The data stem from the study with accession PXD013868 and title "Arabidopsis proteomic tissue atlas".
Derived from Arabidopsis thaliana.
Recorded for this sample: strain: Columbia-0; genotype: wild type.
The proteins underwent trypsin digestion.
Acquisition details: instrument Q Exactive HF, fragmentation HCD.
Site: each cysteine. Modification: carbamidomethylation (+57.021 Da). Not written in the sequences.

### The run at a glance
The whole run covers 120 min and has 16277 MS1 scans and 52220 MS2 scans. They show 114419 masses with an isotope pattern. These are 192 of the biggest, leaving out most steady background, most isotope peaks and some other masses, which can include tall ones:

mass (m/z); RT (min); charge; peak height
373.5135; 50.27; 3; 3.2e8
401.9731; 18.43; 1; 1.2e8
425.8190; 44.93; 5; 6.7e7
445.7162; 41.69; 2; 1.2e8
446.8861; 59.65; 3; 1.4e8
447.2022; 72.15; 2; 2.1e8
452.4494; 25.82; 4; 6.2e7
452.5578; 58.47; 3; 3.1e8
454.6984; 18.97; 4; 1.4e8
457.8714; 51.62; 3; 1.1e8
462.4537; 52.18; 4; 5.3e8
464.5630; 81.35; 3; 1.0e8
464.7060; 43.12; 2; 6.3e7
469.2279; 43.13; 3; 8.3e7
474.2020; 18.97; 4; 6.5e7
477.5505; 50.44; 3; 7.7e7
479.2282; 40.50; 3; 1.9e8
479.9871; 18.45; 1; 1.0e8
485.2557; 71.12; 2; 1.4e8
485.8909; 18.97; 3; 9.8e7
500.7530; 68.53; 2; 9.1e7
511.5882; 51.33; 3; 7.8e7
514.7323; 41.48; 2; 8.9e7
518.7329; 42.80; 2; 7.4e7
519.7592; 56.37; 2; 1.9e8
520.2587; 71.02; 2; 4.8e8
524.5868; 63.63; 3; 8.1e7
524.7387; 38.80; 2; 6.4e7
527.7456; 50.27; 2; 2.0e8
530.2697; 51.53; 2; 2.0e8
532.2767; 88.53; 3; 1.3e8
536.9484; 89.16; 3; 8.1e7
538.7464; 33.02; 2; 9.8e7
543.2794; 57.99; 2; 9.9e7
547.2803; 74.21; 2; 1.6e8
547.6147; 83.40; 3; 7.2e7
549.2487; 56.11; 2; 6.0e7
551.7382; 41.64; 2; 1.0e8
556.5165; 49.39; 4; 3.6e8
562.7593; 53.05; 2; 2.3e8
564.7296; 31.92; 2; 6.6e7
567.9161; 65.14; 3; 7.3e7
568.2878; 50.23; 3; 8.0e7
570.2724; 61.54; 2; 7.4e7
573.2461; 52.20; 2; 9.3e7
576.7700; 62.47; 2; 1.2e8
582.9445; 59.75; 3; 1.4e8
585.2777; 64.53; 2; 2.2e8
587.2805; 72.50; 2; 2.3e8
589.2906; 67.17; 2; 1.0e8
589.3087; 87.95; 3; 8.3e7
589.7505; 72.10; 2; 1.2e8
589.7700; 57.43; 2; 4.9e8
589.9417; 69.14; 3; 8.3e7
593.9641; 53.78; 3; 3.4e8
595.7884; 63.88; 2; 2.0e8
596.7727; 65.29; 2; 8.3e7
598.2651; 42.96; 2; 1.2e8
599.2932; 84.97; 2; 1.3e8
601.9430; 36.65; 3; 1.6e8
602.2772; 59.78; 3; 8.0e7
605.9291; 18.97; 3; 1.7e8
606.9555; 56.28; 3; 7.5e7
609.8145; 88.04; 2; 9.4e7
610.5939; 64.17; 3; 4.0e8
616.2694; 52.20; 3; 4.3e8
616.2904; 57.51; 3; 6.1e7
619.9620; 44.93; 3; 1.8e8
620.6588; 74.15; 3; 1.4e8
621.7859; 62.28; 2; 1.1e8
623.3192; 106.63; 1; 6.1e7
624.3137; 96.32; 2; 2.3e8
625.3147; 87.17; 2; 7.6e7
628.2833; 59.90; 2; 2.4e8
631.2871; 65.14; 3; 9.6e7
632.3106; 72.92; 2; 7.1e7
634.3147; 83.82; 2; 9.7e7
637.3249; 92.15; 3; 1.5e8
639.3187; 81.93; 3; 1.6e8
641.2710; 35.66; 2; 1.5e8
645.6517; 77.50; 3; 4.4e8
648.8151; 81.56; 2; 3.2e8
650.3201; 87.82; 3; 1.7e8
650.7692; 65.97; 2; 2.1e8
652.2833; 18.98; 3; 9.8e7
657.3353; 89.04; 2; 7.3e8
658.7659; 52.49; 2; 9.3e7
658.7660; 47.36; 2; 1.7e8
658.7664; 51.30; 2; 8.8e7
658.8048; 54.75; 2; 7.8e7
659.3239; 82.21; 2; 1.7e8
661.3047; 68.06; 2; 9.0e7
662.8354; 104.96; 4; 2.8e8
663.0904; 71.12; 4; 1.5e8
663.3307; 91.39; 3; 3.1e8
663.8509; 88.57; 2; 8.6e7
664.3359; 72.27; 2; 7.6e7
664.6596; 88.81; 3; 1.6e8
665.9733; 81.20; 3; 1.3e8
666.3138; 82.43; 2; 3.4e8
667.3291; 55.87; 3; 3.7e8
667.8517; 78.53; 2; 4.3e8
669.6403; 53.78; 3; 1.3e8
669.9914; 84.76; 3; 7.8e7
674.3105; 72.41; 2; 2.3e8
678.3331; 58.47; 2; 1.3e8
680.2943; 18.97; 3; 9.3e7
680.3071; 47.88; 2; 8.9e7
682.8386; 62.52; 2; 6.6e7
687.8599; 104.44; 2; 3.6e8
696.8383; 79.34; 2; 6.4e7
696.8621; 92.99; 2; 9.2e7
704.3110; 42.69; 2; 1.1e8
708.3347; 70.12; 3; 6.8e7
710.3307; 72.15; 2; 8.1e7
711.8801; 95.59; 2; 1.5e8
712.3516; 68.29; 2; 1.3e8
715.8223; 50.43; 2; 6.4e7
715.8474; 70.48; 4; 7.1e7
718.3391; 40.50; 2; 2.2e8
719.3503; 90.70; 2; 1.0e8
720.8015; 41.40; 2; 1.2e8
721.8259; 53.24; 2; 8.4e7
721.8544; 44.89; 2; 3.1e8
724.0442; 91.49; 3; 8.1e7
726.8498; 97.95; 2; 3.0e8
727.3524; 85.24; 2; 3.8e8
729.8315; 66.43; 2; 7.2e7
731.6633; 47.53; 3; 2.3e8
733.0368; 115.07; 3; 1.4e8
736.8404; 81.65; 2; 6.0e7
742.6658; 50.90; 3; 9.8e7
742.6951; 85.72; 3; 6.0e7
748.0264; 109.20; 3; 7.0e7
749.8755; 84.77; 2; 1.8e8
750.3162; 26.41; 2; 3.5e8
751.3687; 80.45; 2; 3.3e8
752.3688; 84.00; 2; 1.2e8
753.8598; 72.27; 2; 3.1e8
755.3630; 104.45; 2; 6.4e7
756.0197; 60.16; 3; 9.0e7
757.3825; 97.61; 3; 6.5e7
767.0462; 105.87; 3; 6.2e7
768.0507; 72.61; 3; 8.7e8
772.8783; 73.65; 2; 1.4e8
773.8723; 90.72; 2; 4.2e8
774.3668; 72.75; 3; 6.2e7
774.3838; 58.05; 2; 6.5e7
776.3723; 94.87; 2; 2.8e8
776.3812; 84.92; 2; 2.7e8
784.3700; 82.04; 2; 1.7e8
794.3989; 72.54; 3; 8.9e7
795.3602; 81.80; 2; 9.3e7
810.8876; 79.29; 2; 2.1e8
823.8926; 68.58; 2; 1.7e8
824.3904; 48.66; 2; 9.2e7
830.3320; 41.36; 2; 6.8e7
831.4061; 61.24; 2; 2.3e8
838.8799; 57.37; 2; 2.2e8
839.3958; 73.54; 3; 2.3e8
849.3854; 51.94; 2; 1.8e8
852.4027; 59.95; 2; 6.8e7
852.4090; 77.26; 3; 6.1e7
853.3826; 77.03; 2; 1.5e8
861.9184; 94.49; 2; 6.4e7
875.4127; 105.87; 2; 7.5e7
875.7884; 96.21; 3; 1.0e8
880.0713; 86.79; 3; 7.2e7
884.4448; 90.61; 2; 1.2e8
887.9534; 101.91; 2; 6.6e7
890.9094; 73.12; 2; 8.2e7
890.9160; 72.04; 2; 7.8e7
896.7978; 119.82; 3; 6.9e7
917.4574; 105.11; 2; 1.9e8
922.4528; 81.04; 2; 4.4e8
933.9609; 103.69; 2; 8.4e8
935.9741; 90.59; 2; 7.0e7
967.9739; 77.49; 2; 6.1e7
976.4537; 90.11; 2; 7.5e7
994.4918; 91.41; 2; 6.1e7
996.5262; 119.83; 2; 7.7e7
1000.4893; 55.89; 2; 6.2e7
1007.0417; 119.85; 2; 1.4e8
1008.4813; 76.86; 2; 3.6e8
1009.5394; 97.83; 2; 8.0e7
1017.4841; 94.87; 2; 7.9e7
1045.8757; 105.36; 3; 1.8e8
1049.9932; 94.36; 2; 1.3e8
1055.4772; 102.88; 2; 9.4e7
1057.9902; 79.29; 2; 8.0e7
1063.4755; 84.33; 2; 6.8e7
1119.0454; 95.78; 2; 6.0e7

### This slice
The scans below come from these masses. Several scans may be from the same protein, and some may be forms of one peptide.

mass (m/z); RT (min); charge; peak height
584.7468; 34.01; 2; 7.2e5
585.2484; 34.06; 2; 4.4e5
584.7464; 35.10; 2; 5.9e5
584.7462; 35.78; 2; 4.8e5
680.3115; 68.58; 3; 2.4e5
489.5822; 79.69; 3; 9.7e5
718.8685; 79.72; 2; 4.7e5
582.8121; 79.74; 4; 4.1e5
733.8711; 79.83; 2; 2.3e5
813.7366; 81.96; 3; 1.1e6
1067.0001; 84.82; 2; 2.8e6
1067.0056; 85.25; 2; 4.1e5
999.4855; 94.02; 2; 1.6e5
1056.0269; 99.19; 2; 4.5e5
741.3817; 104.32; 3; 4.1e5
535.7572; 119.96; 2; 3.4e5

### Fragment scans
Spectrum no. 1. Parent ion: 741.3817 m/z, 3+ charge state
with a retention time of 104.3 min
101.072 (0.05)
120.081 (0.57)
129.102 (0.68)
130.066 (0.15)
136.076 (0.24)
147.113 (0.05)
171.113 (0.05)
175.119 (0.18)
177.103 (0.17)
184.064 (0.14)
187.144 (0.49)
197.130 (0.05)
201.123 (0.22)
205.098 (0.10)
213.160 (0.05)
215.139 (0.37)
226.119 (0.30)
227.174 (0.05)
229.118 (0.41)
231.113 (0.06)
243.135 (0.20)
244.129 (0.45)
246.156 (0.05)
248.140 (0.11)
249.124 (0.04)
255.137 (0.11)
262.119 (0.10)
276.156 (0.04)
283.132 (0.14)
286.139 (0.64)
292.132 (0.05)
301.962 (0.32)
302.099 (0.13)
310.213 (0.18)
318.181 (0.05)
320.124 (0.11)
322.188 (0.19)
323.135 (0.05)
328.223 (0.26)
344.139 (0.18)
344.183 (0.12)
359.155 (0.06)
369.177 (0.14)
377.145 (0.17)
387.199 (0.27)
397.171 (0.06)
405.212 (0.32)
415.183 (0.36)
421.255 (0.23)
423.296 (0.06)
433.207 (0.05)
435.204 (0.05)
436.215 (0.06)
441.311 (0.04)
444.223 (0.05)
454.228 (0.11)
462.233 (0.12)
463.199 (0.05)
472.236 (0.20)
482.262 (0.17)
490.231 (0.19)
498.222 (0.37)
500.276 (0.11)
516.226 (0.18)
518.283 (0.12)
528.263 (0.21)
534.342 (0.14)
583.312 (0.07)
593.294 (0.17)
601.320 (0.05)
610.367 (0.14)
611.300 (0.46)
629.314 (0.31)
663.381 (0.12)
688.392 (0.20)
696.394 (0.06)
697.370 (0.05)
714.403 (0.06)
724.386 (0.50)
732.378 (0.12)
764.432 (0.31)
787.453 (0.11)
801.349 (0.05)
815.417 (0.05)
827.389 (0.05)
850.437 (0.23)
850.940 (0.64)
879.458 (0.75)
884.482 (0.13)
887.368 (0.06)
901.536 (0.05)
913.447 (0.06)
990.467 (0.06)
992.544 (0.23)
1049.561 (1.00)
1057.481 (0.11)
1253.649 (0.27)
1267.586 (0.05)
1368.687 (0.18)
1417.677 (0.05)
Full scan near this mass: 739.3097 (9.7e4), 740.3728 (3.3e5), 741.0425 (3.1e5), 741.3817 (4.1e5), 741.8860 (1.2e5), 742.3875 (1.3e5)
Annotation: nothing assigned
Shortlist: no confident match

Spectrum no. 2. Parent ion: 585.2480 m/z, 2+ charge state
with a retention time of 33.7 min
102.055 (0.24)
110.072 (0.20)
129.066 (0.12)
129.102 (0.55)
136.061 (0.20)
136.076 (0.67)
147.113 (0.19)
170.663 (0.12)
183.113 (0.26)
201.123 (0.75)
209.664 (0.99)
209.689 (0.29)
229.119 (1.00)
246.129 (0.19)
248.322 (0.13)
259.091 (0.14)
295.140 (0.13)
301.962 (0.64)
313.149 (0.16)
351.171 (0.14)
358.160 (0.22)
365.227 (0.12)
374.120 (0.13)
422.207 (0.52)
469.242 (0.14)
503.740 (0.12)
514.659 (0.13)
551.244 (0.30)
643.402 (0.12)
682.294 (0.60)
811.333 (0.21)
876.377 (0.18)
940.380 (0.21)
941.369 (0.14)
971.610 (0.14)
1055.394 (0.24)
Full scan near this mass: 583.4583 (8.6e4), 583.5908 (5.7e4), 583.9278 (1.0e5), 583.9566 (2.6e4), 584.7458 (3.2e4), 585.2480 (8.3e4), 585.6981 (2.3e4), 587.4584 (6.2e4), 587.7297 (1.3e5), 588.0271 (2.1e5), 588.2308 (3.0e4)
Annotation: 147.113 is y1; 351.171 is y3; 422.207 is y4; 551.244 is y5; 682.294 is y6; 811.333 is y7; 940.380 is y8; 1055.394 is y9; 229.119 is b2; 358.160 is b3; 129.102 is y1-H2O; 876.377 is y8-CH4SO; 201.123 is a2; 259.091 is internal EE; 374.120 is internal DEE; 102.055 is imm. E
Shortlist:
#1 LDEEMEAM(ox)GK at M+1, secure, 99%
Source protein: Probable disease resistance RPP8-like protein 4 (RPP8L4, Q9FJK8) (or a close relative)

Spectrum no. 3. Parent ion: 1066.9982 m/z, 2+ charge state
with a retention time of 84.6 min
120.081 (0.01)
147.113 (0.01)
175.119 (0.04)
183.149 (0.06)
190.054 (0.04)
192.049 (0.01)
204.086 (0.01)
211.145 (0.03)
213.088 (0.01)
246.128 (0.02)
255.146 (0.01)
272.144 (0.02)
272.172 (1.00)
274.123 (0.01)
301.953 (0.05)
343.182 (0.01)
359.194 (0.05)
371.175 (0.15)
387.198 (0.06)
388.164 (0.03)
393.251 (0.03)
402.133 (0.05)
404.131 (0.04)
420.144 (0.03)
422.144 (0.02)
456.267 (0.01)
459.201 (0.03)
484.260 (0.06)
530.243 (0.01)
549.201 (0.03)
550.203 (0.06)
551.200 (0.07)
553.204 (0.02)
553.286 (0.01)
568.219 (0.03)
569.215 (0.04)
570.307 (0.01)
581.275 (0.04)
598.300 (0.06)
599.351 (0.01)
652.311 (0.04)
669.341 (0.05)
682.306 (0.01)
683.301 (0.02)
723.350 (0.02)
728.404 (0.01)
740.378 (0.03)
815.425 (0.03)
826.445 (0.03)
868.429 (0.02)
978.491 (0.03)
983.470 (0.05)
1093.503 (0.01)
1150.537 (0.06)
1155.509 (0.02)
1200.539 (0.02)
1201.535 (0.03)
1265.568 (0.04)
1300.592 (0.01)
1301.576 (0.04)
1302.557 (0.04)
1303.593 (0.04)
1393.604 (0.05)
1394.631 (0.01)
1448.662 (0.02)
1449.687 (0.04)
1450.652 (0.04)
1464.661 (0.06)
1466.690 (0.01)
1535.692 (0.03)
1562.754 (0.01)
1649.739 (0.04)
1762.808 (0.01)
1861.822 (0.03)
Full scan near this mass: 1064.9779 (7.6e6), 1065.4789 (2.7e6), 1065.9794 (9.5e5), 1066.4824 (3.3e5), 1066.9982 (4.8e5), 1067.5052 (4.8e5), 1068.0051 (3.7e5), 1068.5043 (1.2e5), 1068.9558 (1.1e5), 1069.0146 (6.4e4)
Annotation: 175.119 is y1; 272.172 is y2; 387.198 is y3; 599.351 is y5; 728.404 is y6; 815.425 is y7; 978.491 is y8; 1093.503 is y9; 1150.537 is y10; 1265.568 is y11; 1393.604 is y12; 1464.661 is y13; 1535.692 is y14; 1649.739 is y15; 1762.808 is y16; 211.145 is b2; 371.175 is b3; 484.260 is b4; 598.300 is b5; 669.341 is b6; 740.378 is b7; 868.429 is b8; 983.470 is b9; 1155.509 is b11; 1861.822 is b17; 255.146 is y2-NH3; 581.275 is b5-NH3; 652.311 is b6-NH3; 723.350 is b7-NH3; 183.149 is a2; 343.182 is a3; 456.267 is a4; 570.307 is a5; 213.088 is internal DP; 246.128 is internal IC-CO; 274.123 is internal IC; 388.164 is internal CLN; 459.201 is internal CLNA
Shortlist:
#1 PICLNAAQDGDYSELVDPR, secure, 99%
Source protein: Putative proline-rich receptor-like protein kinase PERK6 (PERK6, Q9LS95)

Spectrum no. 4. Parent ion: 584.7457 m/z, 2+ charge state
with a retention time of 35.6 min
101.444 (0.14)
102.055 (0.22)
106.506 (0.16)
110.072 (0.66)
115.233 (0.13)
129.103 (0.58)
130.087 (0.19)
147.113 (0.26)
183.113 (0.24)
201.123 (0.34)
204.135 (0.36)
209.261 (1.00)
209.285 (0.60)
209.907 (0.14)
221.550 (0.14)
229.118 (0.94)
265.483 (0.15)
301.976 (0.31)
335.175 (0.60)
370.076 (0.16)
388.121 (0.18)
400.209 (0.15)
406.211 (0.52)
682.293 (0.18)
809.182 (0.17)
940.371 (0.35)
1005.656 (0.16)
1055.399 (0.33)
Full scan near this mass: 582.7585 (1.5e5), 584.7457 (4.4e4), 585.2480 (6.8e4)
Annotation: 147.113 is y1; 204.135 is y2; 335.175 is y3; 406.211 is y4; 682.293 is y6; 940.371 is y8; 1055.399 is y9; 229.118 is b2; 129.103 is y1-H2O; 130.087 is y1-NH3; 201.123 is a2; 102.055 is imm. E
Shortlist:
#1 LDEEM(ox)EAMGK, secure, 99%
Source protein: Probable disease resistance RPP8-like protein 4 (RPP8L4, Q9FJK8) (or a close relative)

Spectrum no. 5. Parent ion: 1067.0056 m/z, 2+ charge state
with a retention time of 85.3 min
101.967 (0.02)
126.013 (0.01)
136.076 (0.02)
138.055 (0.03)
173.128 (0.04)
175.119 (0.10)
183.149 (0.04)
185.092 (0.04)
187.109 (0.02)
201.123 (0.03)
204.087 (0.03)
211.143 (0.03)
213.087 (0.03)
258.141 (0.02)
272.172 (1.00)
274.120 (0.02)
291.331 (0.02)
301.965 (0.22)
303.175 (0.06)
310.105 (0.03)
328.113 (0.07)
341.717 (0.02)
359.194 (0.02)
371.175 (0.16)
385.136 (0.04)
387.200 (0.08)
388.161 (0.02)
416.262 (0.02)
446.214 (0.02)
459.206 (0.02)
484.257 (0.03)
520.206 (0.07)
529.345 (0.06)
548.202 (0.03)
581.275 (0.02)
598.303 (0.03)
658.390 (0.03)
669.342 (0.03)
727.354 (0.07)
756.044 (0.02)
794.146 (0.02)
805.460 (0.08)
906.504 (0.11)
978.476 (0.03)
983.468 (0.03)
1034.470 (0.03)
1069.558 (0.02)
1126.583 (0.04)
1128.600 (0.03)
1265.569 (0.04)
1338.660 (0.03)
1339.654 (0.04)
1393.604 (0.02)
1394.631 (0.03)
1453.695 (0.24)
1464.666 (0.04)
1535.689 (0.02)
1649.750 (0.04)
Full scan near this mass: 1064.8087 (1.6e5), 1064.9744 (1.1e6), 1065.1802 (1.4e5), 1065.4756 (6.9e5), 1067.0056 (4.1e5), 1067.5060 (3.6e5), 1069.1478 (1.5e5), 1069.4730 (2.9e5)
Same precursor as scan 3. Recurring here: that scan's y2, y3, y8, y11, y12, y13, y14 and y15.
Annotation: 175.119 is y1; 272.172 is y2; 387.200 is y3; 978.476 is y8; 1265.569 is y11; 1393.604 is y12; 1464.666 is y13; 1535.689 is y14; 1649.750 is y15; 211.143 is b2; 371.175 is b3; 484.257 is b4; 598.303 is b5; 669.342 is b6; 983.468 is b9; 581.275 is b5-NH3; 183.149 is a2; 185.092 is internal DP-CO; 213.087 is internal DP; 459.206 is internal CLNA; 136.076 is imm. Y
Shortlist:
#1 PICLNAAQDGDYSELVDPR, secure, 99%
Source protein: Putative proline-rich receptor-like protein kinase PERK6 (PERK6, Q9LS95)

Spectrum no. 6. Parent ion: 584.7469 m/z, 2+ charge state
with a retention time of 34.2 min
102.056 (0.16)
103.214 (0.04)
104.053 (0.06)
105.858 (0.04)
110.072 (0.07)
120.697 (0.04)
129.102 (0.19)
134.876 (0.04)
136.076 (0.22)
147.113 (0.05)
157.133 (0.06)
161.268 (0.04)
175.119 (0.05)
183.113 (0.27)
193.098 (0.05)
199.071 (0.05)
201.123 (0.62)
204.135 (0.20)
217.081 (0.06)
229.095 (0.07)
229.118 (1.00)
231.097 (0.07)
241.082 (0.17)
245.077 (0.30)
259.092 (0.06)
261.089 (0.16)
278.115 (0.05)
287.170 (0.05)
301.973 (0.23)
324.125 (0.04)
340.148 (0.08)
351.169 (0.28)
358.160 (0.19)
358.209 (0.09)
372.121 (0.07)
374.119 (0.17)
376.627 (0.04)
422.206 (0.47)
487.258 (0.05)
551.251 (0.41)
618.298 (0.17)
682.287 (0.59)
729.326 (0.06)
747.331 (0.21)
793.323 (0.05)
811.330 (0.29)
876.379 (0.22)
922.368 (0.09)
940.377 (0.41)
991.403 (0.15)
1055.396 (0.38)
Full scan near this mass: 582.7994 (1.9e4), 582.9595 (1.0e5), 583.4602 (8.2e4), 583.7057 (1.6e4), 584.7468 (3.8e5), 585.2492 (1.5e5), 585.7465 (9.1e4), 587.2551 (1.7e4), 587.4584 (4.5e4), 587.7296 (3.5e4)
Same precursor as scan 4. A modification may sit on another residue here, which would move the fragments between the two sites. Recurring here: that scan's b2, y1, y2, y6, y8 and y9.
Annotation: 147.113 is y1; 204.135 is y2; 351.169 is y3; 422.206 is y4; 551.251 is y5; 682.287 is y6; 811.330 is y7; 940.377 is y8; 1055.396 is y9; 229.118 is b2; 358.160 is b3; 129.102 is y1-H2O; 287.170 is y3-CH4SO; 358.209 is y4-CH4SO; 747.331 is y7-CH4SO; 793.323 is y7-H2O; 876.379 is y8-CH4SO; 922.368 is y8-H2O; 991.403 is y9-CH4SO; 340.148 is b3-H2O; 201.123 is a2; 217.081 is internal DE-CO; 231.097 is internal EE-CO; 241.082 is internal EE-H2O; 245.077 is internal DE; 259.092 is internal EE; 261.089 is internal EM; 374.119 is internal DEE; 102.056 is imm. E; 104.053 is imm. M
Shortlist:
#1 LDEEMEAM(ox)GK, secure, 99%
Source protein: Probable disease resistance RPP8-like protein 4 (RPP8L4, Q9FJK8) (or a close relative)

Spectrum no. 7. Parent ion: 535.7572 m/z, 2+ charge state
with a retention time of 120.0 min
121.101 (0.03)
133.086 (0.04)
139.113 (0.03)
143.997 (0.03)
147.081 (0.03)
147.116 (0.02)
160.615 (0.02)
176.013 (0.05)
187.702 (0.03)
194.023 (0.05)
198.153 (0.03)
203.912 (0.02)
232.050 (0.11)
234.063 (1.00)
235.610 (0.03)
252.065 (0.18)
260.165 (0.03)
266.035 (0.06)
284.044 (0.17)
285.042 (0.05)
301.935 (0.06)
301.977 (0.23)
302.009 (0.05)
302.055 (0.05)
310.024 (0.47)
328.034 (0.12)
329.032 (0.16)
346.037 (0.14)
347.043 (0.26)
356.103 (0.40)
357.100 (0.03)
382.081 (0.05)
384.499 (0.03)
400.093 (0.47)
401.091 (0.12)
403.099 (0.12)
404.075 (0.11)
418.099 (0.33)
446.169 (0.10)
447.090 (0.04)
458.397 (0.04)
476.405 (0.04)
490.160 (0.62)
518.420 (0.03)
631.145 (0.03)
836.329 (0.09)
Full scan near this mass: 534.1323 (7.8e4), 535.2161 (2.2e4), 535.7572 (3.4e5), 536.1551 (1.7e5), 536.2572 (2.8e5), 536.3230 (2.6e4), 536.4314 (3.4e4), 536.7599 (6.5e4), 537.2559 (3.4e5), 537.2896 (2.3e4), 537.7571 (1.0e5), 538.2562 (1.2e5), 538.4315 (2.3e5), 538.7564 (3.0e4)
Annotation: 446.169 is b4
Shortlist:
#1 EMGQHVQNK, uncertain, 60%
Source protein: Oleosin 21.2 kDa (At5g40420, Q39165), if the peptide is right

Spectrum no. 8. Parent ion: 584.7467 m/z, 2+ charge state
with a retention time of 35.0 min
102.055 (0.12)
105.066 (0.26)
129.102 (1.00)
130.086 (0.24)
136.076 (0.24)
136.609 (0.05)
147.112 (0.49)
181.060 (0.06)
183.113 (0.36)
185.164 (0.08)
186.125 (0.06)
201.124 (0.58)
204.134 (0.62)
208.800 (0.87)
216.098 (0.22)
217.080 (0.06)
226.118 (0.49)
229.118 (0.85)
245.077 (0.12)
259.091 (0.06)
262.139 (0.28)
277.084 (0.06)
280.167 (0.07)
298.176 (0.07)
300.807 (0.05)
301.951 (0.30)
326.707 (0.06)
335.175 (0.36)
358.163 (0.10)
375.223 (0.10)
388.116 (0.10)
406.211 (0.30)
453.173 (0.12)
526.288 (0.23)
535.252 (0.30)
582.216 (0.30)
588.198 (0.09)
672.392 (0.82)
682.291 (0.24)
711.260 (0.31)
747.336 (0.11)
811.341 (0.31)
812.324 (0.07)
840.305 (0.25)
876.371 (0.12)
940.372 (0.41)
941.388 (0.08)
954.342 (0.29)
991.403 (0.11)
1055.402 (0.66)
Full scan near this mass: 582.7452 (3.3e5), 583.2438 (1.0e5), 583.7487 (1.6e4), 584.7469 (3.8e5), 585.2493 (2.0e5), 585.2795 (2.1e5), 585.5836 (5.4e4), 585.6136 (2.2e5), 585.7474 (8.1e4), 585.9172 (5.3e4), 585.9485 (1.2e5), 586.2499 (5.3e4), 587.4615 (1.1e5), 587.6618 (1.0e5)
Same precursor as scan 6. A modification may sit on another residue here, which would move the fragments between the two sites. Shared peaks include that scan's b2, b3, y1, y2, y6, y7, y8 and y9.
Annotation: 147.112 is y1; 204.134 is y2; 335.175 is y3; 406.211 is y4; 535.252 is y5; 682.291 is y6; 811.341 is y7; 940.372 is y8; 1055.402 is y9; 229.118 is b2; 358.163 is b3; 129.102 is y1-H2O; 130.086 is y1-NH3; 186.125 is y2-H2O; 747.336 is y7-CH4SO; 876.371 is y8-CH4SO; 991.403 is y9-CH4SO; 201.124 is a2; 217.080 is internal DE-CO; 245.077 is internal DE; 259.091 is internal EE; 277.084 is internal EM(ox); 102.055 is imm. E
Shortlist:
#1 LDEEM(ox)EAMGK, secure, 99%
Source protein: Probable disease resistance RPP8-like protein 4 (RPP8L4, Q9FJK8) (or a close relative)

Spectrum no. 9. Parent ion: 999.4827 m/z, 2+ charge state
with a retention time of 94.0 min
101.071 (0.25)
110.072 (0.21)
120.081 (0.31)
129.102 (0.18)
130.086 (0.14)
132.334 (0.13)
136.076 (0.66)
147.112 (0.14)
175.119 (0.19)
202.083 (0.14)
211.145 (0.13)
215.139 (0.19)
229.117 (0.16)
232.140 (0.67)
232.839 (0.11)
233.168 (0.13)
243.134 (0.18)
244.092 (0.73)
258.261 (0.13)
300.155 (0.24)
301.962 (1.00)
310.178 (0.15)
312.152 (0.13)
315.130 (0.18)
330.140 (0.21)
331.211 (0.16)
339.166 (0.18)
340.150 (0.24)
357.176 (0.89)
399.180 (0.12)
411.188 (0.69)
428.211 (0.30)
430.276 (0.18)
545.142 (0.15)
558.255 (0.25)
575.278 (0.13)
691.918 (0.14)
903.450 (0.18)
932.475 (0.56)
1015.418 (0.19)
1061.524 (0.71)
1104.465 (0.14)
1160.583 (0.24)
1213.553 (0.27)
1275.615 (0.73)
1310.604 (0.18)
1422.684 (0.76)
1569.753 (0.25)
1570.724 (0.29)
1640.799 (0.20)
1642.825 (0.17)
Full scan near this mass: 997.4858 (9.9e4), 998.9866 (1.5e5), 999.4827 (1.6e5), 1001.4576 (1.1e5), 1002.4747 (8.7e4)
Annotation: 175.119 is y1; 232.140 is y2; 331.211 is y3; 430.276 is y4; 932.475 is y9; 1061.524 is y10; 1160.583 is y11; 1275.615 is y12; 1422.684 is y13; 1569.753 is y14; 1640.799 is y15; 244.092 is b2; 357.176 is b3; 428.211 is b4; 575.278 is b5; 339.166 is b3-H2O; 340.150 is b3-NH3; 411.188 is b4-NH3; 558.255 is b5-NH3; 101.071 is a1; 229.117 is internal DI; 300.155 is internal DIA; 120.081 is imm. F
Shortlist:
#1 QDIAFFDVETNTGEVVGR at M+1, favoured, 80%
#2 QDIAFFDIDTNTGEVVGR at M+1, outside chance, 10%

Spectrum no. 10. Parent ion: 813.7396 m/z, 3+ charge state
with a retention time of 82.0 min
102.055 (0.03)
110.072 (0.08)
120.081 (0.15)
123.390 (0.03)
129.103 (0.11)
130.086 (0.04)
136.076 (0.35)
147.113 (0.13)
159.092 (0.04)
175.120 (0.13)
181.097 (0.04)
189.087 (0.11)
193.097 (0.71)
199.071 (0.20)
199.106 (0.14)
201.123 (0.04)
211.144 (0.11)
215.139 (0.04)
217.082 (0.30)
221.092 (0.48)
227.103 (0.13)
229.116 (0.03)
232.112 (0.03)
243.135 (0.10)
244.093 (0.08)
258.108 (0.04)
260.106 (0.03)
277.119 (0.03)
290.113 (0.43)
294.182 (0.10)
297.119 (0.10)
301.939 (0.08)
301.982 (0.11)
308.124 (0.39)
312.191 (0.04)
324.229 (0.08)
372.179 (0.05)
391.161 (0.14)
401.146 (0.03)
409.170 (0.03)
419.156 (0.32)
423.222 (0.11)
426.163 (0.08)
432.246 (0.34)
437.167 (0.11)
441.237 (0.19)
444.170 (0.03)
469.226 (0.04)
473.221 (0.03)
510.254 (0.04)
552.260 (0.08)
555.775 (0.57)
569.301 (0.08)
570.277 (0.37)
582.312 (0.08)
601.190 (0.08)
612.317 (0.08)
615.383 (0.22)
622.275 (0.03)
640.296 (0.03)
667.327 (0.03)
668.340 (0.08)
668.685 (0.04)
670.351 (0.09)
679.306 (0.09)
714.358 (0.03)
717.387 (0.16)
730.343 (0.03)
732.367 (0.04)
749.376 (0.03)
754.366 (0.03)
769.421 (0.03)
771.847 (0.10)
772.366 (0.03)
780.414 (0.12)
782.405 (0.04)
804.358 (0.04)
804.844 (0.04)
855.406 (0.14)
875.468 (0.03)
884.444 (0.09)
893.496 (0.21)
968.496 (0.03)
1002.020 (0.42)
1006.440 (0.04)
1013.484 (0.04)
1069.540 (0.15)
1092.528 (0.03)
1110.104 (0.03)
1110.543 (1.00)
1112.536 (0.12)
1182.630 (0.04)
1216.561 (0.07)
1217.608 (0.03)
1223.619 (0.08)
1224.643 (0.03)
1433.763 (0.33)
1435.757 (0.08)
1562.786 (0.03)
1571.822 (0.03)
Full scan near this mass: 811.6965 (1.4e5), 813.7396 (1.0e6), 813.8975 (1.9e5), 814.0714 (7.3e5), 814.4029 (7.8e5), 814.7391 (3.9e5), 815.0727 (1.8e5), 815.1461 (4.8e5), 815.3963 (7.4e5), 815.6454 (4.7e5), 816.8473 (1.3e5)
Annotation: 147.113 is y1; 432.246 is y4; 569.301 is y5; 670.351 is y6; 769.421 is y7; 884.444 is y8; 1013.484 is y9; 1110.543 is y10; 555.775 is y10²⁺; 1223.619 is y11; 612.317 is y11²⁺; 1433.763 is y13; 717.387 is y13²⁺; 1002.020 is y18²⁺; 221.092 is b2; 308.124 is b3; 437.167 is b4; 1006.440 is b9; 129.103 is y1-H2O; 130.086 is y1-NH3; 1092.528 is y10-H2O; 290.113 is b3-H2O; 419.156 is b4-H2O; 730.343 is b7-H2O; 193.097 is a2; 409.170 is a4; 181.097 is internal PT-H2O; 189.087 is internal ST; 199.071 is internal SE-H2O; 199.106 is internal PT; 201.123 is internal VT; 211.144 is internal PL; 215.139 is internal TL; 217.082 is internal SE; 227.103 is internal EP; 243.135 is internal LE; 294.182 is internal PTL-H2O; 312.191 is internal PTL; 324.229 is internal PLL; 372.179 is internal LEE; 441.237 is internal EPTL; 469.226 is internal LEEP; 473.221 is internal TLEE; 570.277 is internal PTLEE; 667.327 is internal PTLEEP; 679.306 is internal PEDVTH; 102.055 is imm. E; 110.072 is imm. H; 136.076 is imm. Y
Shortlist:
#1 GYSEPTLEEPLLPEDVTHPSTK, secure, 99%
Source protein: PQ-loop repeat family protein / transmembrane family protein (At2g41050, Q8RXY4)

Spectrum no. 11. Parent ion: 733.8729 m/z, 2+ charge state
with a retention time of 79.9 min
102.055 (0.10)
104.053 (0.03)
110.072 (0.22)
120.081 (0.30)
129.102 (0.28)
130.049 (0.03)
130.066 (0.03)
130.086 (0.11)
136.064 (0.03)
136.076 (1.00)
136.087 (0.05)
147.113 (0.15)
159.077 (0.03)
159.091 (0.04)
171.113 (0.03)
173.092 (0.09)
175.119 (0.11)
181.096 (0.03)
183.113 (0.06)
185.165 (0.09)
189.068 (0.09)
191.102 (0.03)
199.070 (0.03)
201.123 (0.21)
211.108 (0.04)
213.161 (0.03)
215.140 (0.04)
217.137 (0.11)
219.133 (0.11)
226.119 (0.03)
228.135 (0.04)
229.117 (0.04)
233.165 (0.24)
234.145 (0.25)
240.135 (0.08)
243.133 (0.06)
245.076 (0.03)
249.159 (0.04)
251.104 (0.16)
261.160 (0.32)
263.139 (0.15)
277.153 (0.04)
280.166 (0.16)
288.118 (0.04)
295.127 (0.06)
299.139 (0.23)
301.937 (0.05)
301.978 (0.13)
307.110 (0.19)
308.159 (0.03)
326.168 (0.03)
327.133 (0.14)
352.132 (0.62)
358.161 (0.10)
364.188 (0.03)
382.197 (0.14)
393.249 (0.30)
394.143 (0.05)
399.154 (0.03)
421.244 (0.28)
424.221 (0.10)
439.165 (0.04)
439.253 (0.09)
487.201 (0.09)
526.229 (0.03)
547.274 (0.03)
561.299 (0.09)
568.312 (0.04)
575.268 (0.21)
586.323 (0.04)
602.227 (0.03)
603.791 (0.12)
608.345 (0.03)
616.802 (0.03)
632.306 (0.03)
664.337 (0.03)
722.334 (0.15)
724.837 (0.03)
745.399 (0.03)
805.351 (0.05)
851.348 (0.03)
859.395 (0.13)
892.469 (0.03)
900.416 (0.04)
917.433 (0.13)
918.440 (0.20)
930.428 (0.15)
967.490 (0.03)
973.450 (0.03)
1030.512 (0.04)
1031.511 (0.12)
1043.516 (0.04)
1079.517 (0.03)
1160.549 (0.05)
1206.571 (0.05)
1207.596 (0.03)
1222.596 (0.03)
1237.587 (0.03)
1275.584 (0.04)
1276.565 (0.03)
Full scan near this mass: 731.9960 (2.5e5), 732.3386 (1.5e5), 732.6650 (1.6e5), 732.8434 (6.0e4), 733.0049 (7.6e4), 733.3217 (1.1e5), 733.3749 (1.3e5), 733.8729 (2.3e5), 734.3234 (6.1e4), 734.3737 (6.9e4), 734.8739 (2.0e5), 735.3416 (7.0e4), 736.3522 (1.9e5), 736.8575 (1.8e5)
Annotation: 147.113 is y1; 234.145 is y2; 575.268 is y5; 722.334 is y6; 859.395 is y7; 930.428 is y8; 1043.516 is y9; 1206.571 is y10; 603.791 is y10²⁺; 261.160 is b2; 424.221 is b3; 608.345 is b5; 745.399 is b6; 892.469 is b7; 129.102 is y1-H2O; 130.086 is y1-NH3; 233.165 is a2; 102.055 is imm. E; 110.072 is imm. H; 120.081 is imm. F; 136.076 is imm. Y
Shortlist:
#1 FLYLAHFPEDSK, secure, 99%
Source protein: Probable disease resistance RPP8-like protein 4 (RPP8L4, Q9FJK8)

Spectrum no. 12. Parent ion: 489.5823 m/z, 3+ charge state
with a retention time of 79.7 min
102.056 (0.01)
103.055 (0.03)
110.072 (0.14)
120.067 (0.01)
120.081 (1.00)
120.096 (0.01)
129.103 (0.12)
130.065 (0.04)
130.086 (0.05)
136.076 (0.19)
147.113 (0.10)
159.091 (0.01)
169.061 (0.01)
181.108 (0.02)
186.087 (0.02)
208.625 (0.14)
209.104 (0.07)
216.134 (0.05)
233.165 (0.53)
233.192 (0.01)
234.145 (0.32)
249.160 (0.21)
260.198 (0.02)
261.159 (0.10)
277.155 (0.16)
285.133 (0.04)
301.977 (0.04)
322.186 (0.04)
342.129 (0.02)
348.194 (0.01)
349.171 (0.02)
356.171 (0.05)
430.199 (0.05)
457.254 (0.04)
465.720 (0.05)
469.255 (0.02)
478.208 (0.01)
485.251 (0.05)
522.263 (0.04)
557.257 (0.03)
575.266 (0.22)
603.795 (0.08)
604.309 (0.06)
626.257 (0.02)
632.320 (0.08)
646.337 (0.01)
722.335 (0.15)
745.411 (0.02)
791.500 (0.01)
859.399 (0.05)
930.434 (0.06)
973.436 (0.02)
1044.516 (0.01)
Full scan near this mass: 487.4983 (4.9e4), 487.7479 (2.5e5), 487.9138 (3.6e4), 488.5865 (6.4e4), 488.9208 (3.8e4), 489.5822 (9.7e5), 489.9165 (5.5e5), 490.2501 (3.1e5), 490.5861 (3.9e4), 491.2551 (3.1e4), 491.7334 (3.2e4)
Same neutral mass as scan 11, at another charge and at about the same time. Recurring here: scan 11's b6, y1, y2, y5, y6, y7, y8 and y10²⁺.
Annotation: 147.113 is y1; 234.145 is y2; 349.171 is y3; 478.208 is y4; 575.266 is y5; 722.335 is y6; 859.399 is y7; 430.199 is y7²⁺; 930.434 is y8; 465.720 is y8²⁺; 522.263 is y9²⁺; 603.795 is y10²⁺; 261.159 is b2; 745.411 is b6; 129.103 is y1-H2O; 130.086 is y1-NH3; 216.134 is y2-H2O; 557.257 is y5-H2O; 233.165 is a2; 181.108 is internal AH-CO; 209.104 is internal AH; 249.160 is internal LY-CO; 277.155 is internal LY; 285.133 is internal HF; 322.186 is internal LAH; 342.129 is internal PED; 348.194 is internal YLA; 356.171 is internal AHF; 469.255 is internal LAHF; 485.251 is internal YLAH; 102.056 is imm. E; 110.072 is imm. H; 120.081 is imm. F; 136.076 is imm. Y
Shortlist:
#1 FLYLAHFPEDSK, secure, 99%
Source protein: Probable disease resistance RPP8-like protein 4 (RPP8L4, Q9FJK8)

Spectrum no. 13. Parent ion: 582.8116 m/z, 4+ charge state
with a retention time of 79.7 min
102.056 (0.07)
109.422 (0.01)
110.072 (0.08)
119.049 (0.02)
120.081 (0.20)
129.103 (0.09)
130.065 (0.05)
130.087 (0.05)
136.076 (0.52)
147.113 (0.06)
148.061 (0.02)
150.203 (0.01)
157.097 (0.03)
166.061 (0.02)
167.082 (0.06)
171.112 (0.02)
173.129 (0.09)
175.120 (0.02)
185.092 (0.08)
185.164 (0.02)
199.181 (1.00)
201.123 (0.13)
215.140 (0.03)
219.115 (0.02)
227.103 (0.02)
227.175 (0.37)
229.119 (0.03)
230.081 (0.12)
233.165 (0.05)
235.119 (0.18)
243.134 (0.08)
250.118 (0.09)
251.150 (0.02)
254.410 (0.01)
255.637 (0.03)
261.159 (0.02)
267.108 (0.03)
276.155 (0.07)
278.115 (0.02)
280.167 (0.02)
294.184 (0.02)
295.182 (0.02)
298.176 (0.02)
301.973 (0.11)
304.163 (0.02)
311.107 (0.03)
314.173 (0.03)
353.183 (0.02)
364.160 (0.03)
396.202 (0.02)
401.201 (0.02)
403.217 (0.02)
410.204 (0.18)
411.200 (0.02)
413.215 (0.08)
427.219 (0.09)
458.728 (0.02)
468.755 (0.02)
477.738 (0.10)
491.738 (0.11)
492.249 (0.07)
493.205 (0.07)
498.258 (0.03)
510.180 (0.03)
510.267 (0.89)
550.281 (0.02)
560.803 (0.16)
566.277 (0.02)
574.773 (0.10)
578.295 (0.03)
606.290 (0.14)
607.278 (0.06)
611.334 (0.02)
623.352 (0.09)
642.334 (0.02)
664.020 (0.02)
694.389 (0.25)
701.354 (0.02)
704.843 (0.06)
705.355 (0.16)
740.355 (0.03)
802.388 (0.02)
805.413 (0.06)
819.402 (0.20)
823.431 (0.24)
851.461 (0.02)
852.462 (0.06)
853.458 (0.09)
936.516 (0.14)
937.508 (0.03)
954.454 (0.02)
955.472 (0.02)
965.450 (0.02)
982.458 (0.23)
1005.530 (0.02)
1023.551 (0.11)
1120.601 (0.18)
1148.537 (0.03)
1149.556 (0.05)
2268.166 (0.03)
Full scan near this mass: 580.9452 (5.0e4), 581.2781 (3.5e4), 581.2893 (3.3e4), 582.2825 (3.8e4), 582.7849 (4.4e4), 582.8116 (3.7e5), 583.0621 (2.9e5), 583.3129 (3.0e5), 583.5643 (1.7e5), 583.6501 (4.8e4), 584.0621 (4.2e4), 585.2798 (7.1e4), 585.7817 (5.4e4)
Annotation: 147.113 is y1; 276.155 is y2; 413.215 is y3; 510.267 is y4; 255.637 is y4²⁺; 623.352 is y5; 694.389 is y6; 823.431 is y7; 936.516 is y8; 1023.551 is y9; 1120.601 is y10; 560.803 is y10²⁺; 642.334 is y11²⁺; 701.354 is y18³⁺; 227.175 is b2; 129.103 is y1-H2O; 130.087 is y1-NH3; 805.413 is y7-H2O; 403.217 is y7-H2O²⁺; 1005.530 is y9-H2O; 199.181 is a2; 157.097 is internal PS-CO; 167.082 is internal PS-H2O; 173.129 is internal SL-CO; 185.092 is internal PS; 201.123 is internal SL; 215.140 is internal LE-CO; 227.103 is internal PE; 235.119 is internal PH; 243.134 is internal LE; 250.118 is internal NY-CO; 251.150 is internal HL; 267.108 is internal EH; 278.115 is internal NY; 280.167 is internal PSL-H2O; 298.176 is internal PSL; 314.173 is internal LEA; 364.160 is internal PHE; 401.201 is internal SLEA; 427.219 is internal PSLE; 493.205 is internal PEEH; 498.258 is internal PSLEA; 606.290 is internal PEEHL; 705.355 is internal PEEHLV; 102.056 is imm. E; 110.072 is imm. H; 136.076 is imm. Y
Shortlist:
#1 ILPEEHLVNYPSLEAIPHEK, secure, 99%
Source protein: Scar-like domain-containing protein WAVE 5 (WAVE5, Q5XPK0)

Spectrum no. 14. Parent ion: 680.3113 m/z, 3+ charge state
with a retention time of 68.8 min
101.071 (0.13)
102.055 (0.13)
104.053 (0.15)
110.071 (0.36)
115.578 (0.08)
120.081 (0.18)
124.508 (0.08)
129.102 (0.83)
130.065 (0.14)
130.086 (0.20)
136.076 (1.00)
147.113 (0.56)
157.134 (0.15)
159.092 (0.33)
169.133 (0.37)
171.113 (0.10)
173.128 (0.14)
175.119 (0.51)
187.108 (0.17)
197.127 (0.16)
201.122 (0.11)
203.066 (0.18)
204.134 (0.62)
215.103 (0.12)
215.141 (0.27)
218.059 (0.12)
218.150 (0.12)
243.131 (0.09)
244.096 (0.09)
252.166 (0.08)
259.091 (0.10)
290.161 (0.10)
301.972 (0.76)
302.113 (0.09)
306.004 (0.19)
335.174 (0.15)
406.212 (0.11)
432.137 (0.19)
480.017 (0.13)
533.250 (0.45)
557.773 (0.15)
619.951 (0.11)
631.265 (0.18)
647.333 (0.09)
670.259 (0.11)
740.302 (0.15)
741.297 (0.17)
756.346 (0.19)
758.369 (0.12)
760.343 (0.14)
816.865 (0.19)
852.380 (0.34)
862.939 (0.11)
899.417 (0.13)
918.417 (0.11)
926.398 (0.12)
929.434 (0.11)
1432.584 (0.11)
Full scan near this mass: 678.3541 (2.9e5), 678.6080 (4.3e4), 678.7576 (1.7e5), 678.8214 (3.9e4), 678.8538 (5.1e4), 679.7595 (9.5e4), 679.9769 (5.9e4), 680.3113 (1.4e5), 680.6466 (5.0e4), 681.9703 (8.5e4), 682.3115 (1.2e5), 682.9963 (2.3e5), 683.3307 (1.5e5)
Annotation: 147.113 is y1; 204.134 is y2; 335.174 is y3; 406.212 is y4; 631.265 is b5; 557.773 is b9²⁺; 816.865 is b13²⁺; 852.380 is b14²⁺; 129.102 is y1-H2O; 130.086 is y1-NH3; 187.108 is y2-NH3; 760.343 is y13-NH3²⁺; 102.055 is imm. E; 104.053 is imm. M
Shortlist:
#1 RDETEVRLDEEMEAMGK at M+1, probable, 90%
Source protein: Probable disease resistance RPP8-like protein 4 (RPP8L4, Q9FJK8) (or a close relative)

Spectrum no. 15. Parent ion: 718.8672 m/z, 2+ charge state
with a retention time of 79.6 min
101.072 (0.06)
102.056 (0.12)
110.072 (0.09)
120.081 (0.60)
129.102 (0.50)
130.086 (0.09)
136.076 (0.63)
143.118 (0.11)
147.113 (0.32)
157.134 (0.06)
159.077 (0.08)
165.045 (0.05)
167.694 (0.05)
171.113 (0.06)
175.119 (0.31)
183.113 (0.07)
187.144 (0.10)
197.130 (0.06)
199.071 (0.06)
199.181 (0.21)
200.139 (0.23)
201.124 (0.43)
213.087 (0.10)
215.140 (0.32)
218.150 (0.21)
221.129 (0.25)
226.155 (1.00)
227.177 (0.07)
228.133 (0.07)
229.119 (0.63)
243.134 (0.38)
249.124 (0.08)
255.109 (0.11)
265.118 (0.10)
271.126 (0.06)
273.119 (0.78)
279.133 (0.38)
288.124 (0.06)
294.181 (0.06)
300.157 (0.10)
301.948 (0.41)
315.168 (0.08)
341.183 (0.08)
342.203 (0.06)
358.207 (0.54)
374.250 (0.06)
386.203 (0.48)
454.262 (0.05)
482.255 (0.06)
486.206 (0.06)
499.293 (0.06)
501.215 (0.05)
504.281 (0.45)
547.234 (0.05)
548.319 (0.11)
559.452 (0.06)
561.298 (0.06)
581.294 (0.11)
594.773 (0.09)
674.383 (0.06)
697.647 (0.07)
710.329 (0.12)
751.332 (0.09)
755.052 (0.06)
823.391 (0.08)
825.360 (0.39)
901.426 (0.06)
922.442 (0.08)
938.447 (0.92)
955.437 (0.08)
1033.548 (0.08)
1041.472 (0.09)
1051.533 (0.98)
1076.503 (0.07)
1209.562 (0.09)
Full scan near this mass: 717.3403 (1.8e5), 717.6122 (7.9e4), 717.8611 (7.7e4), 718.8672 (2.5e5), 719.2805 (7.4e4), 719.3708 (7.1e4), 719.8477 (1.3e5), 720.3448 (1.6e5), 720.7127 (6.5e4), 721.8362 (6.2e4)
Annotation: 147.113 is y1; 218.150 is y2; 581.294 is y5; 710.329 is y6; 825.360 is y7; 938.447 is y8; 1051.533 is y9; 159.077 is b2; 273.119 is b3; 386.203 is b4; 499.293 is b5; 129.102 is y1-H2O; 130.086 is y1-NH3; 200.139 is y2-H2O; 201.124 is y2-NH3; 255.109 is b3-H2O; 482.255 is b5-NH3; 358.207 is a4; 315.168 is internal SNI; 342.203 is internal LLD; 102.056 is imm. E; 120.081 is imm. F
Shortlist:
#1 ASNILLDESFEAK, secure, 99%
Source protein: Putative proline-rich receptor-like protein kinase PERK6 (PERK6, Q9LS95)

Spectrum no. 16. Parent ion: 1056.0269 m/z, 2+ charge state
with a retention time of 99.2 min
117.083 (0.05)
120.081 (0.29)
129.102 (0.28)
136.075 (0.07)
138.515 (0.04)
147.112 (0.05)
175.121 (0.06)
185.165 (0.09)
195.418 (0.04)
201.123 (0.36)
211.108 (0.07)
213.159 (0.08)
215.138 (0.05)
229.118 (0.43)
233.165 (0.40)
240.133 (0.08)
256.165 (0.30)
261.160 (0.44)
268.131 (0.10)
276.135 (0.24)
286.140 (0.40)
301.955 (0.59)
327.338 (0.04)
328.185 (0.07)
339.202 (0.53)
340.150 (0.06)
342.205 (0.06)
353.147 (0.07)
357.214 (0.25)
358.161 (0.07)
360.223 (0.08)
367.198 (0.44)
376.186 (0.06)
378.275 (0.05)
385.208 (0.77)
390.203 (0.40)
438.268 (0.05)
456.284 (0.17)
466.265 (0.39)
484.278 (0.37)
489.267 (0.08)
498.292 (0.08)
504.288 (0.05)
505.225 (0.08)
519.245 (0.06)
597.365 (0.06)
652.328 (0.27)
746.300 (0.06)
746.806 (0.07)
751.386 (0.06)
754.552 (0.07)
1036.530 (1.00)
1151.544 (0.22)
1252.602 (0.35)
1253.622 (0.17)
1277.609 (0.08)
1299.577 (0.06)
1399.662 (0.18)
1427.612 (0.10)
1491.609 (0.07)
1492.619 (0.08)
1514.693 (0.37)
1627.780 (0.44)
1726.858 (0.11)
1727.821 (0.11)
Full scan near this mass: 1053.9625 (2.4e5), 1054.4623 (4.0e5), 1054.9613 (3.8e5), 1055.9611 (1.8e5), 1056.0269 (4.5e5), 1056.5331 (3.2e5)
Annotation: 147.112 is y1; 360.223 is y3; 489.267 is y4; 652.328 is y5; 751.386 is y6; 1036.530 is y9; 1151.544 is y10; 1252.602 is y11; 1399.662 is y12; 1514.693 is y13; 1627.780 is y14; 1726.858 is y15; 229.118 is b2; 286.140 is b3; 385.208 is b4; 484.278 is b5; 597.365 is b6; 129.102 is y1-H2O; 211.108 is b2-H2O; 268.131 is b3-H2O; 367.198 is b4-H2O; 466.265 is b5-H2O; 201.123 is a2; 357.214 is a4; 456.284 is a5; 185.165 is internal VI-CO; 213.159 is internal VI; 256.165 is internal VGV; 328.185 is internal VID; 376.186 is internal IDF; 120.081 is imm. F; 136.075 is imm. Y
Shortlist:
#1 EVGVVIDFTDPSTVYENVK, secure, 99%
Source protein: Dihydrodipicolinate reductase-like protein CRR1, chloroplastic (DAPB3, Q9FJ82)

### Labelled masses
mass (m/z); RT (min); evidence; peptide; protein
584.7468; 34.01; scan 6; LDEEMEAM(ox)GK; RPP8L4 (or a close relative)
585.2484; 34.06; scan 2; LDEEMEAM(ox)GK at M+1; RPP8L4 (or a close relative)
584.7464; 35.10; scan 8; LDEEM(ox)EAMGK; RPP8L4 (or a close relative)
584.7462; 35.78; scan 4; LDEEM(ox)EAMGK; RPP8L4 (or a close relative)
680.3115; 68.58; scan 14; RDETEVRLDEEMEAMGK at M+1; RPP8L4 (or a close relative)
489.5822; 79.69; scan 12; FLYLAHFPEDSK; RPP8L4
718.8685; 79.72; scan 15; ASNILLDESFEAK; PERK6
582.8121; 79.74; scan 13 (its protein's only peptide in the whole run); ILPEEHLVNYPSLEAIPHEK; WAVE5 (rests on one peptide)
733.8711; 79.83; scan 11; FLYLAHFPEDSK; RPP8L4
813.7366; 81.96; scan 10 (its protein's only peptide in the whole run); GYSEPTLEEPLLPEDVTHPSTK; PQ-loop repeat family protein / transmembrane family protein (Q8RXY4) (rests on one peptide)
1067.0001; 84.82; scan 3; PICLNAAQDGDYSELVDPR; PERK6
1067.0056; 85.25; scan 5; PICLNAAQDGDYSELVDPR; PERK6
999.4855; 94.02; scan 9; QDIAFFDVETNTGEVVGR at M+1 (uncertain); -
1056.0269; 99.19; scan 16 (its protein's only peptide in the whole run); EVGVVIDFTDPSTVYENVK; DAPB3 (rests on one peptide)
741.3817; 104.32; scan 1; no label; -
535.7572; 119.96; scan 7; EMGQHVQNK (uncertain); At5g40420, if the peptide is right

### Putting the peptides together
- Scans 2, 4, 6, 8, 11, 12 and 14: 3 peptides of Probable disease resistance RPP8-like protein 4 (RPP8L4, Q9FJK8). These scans cover residues 338-354 and 427-438 of its 908 residues. 2 of the peptides could also come from a close relative.
- Scans 3, 5 and 15: 2 peptides of Putative proline-rich receptor-like protein kinase PERK6 (PERK6, Q9LS95). These scans cover residues 464-476 and 553-571 of its 700 residues.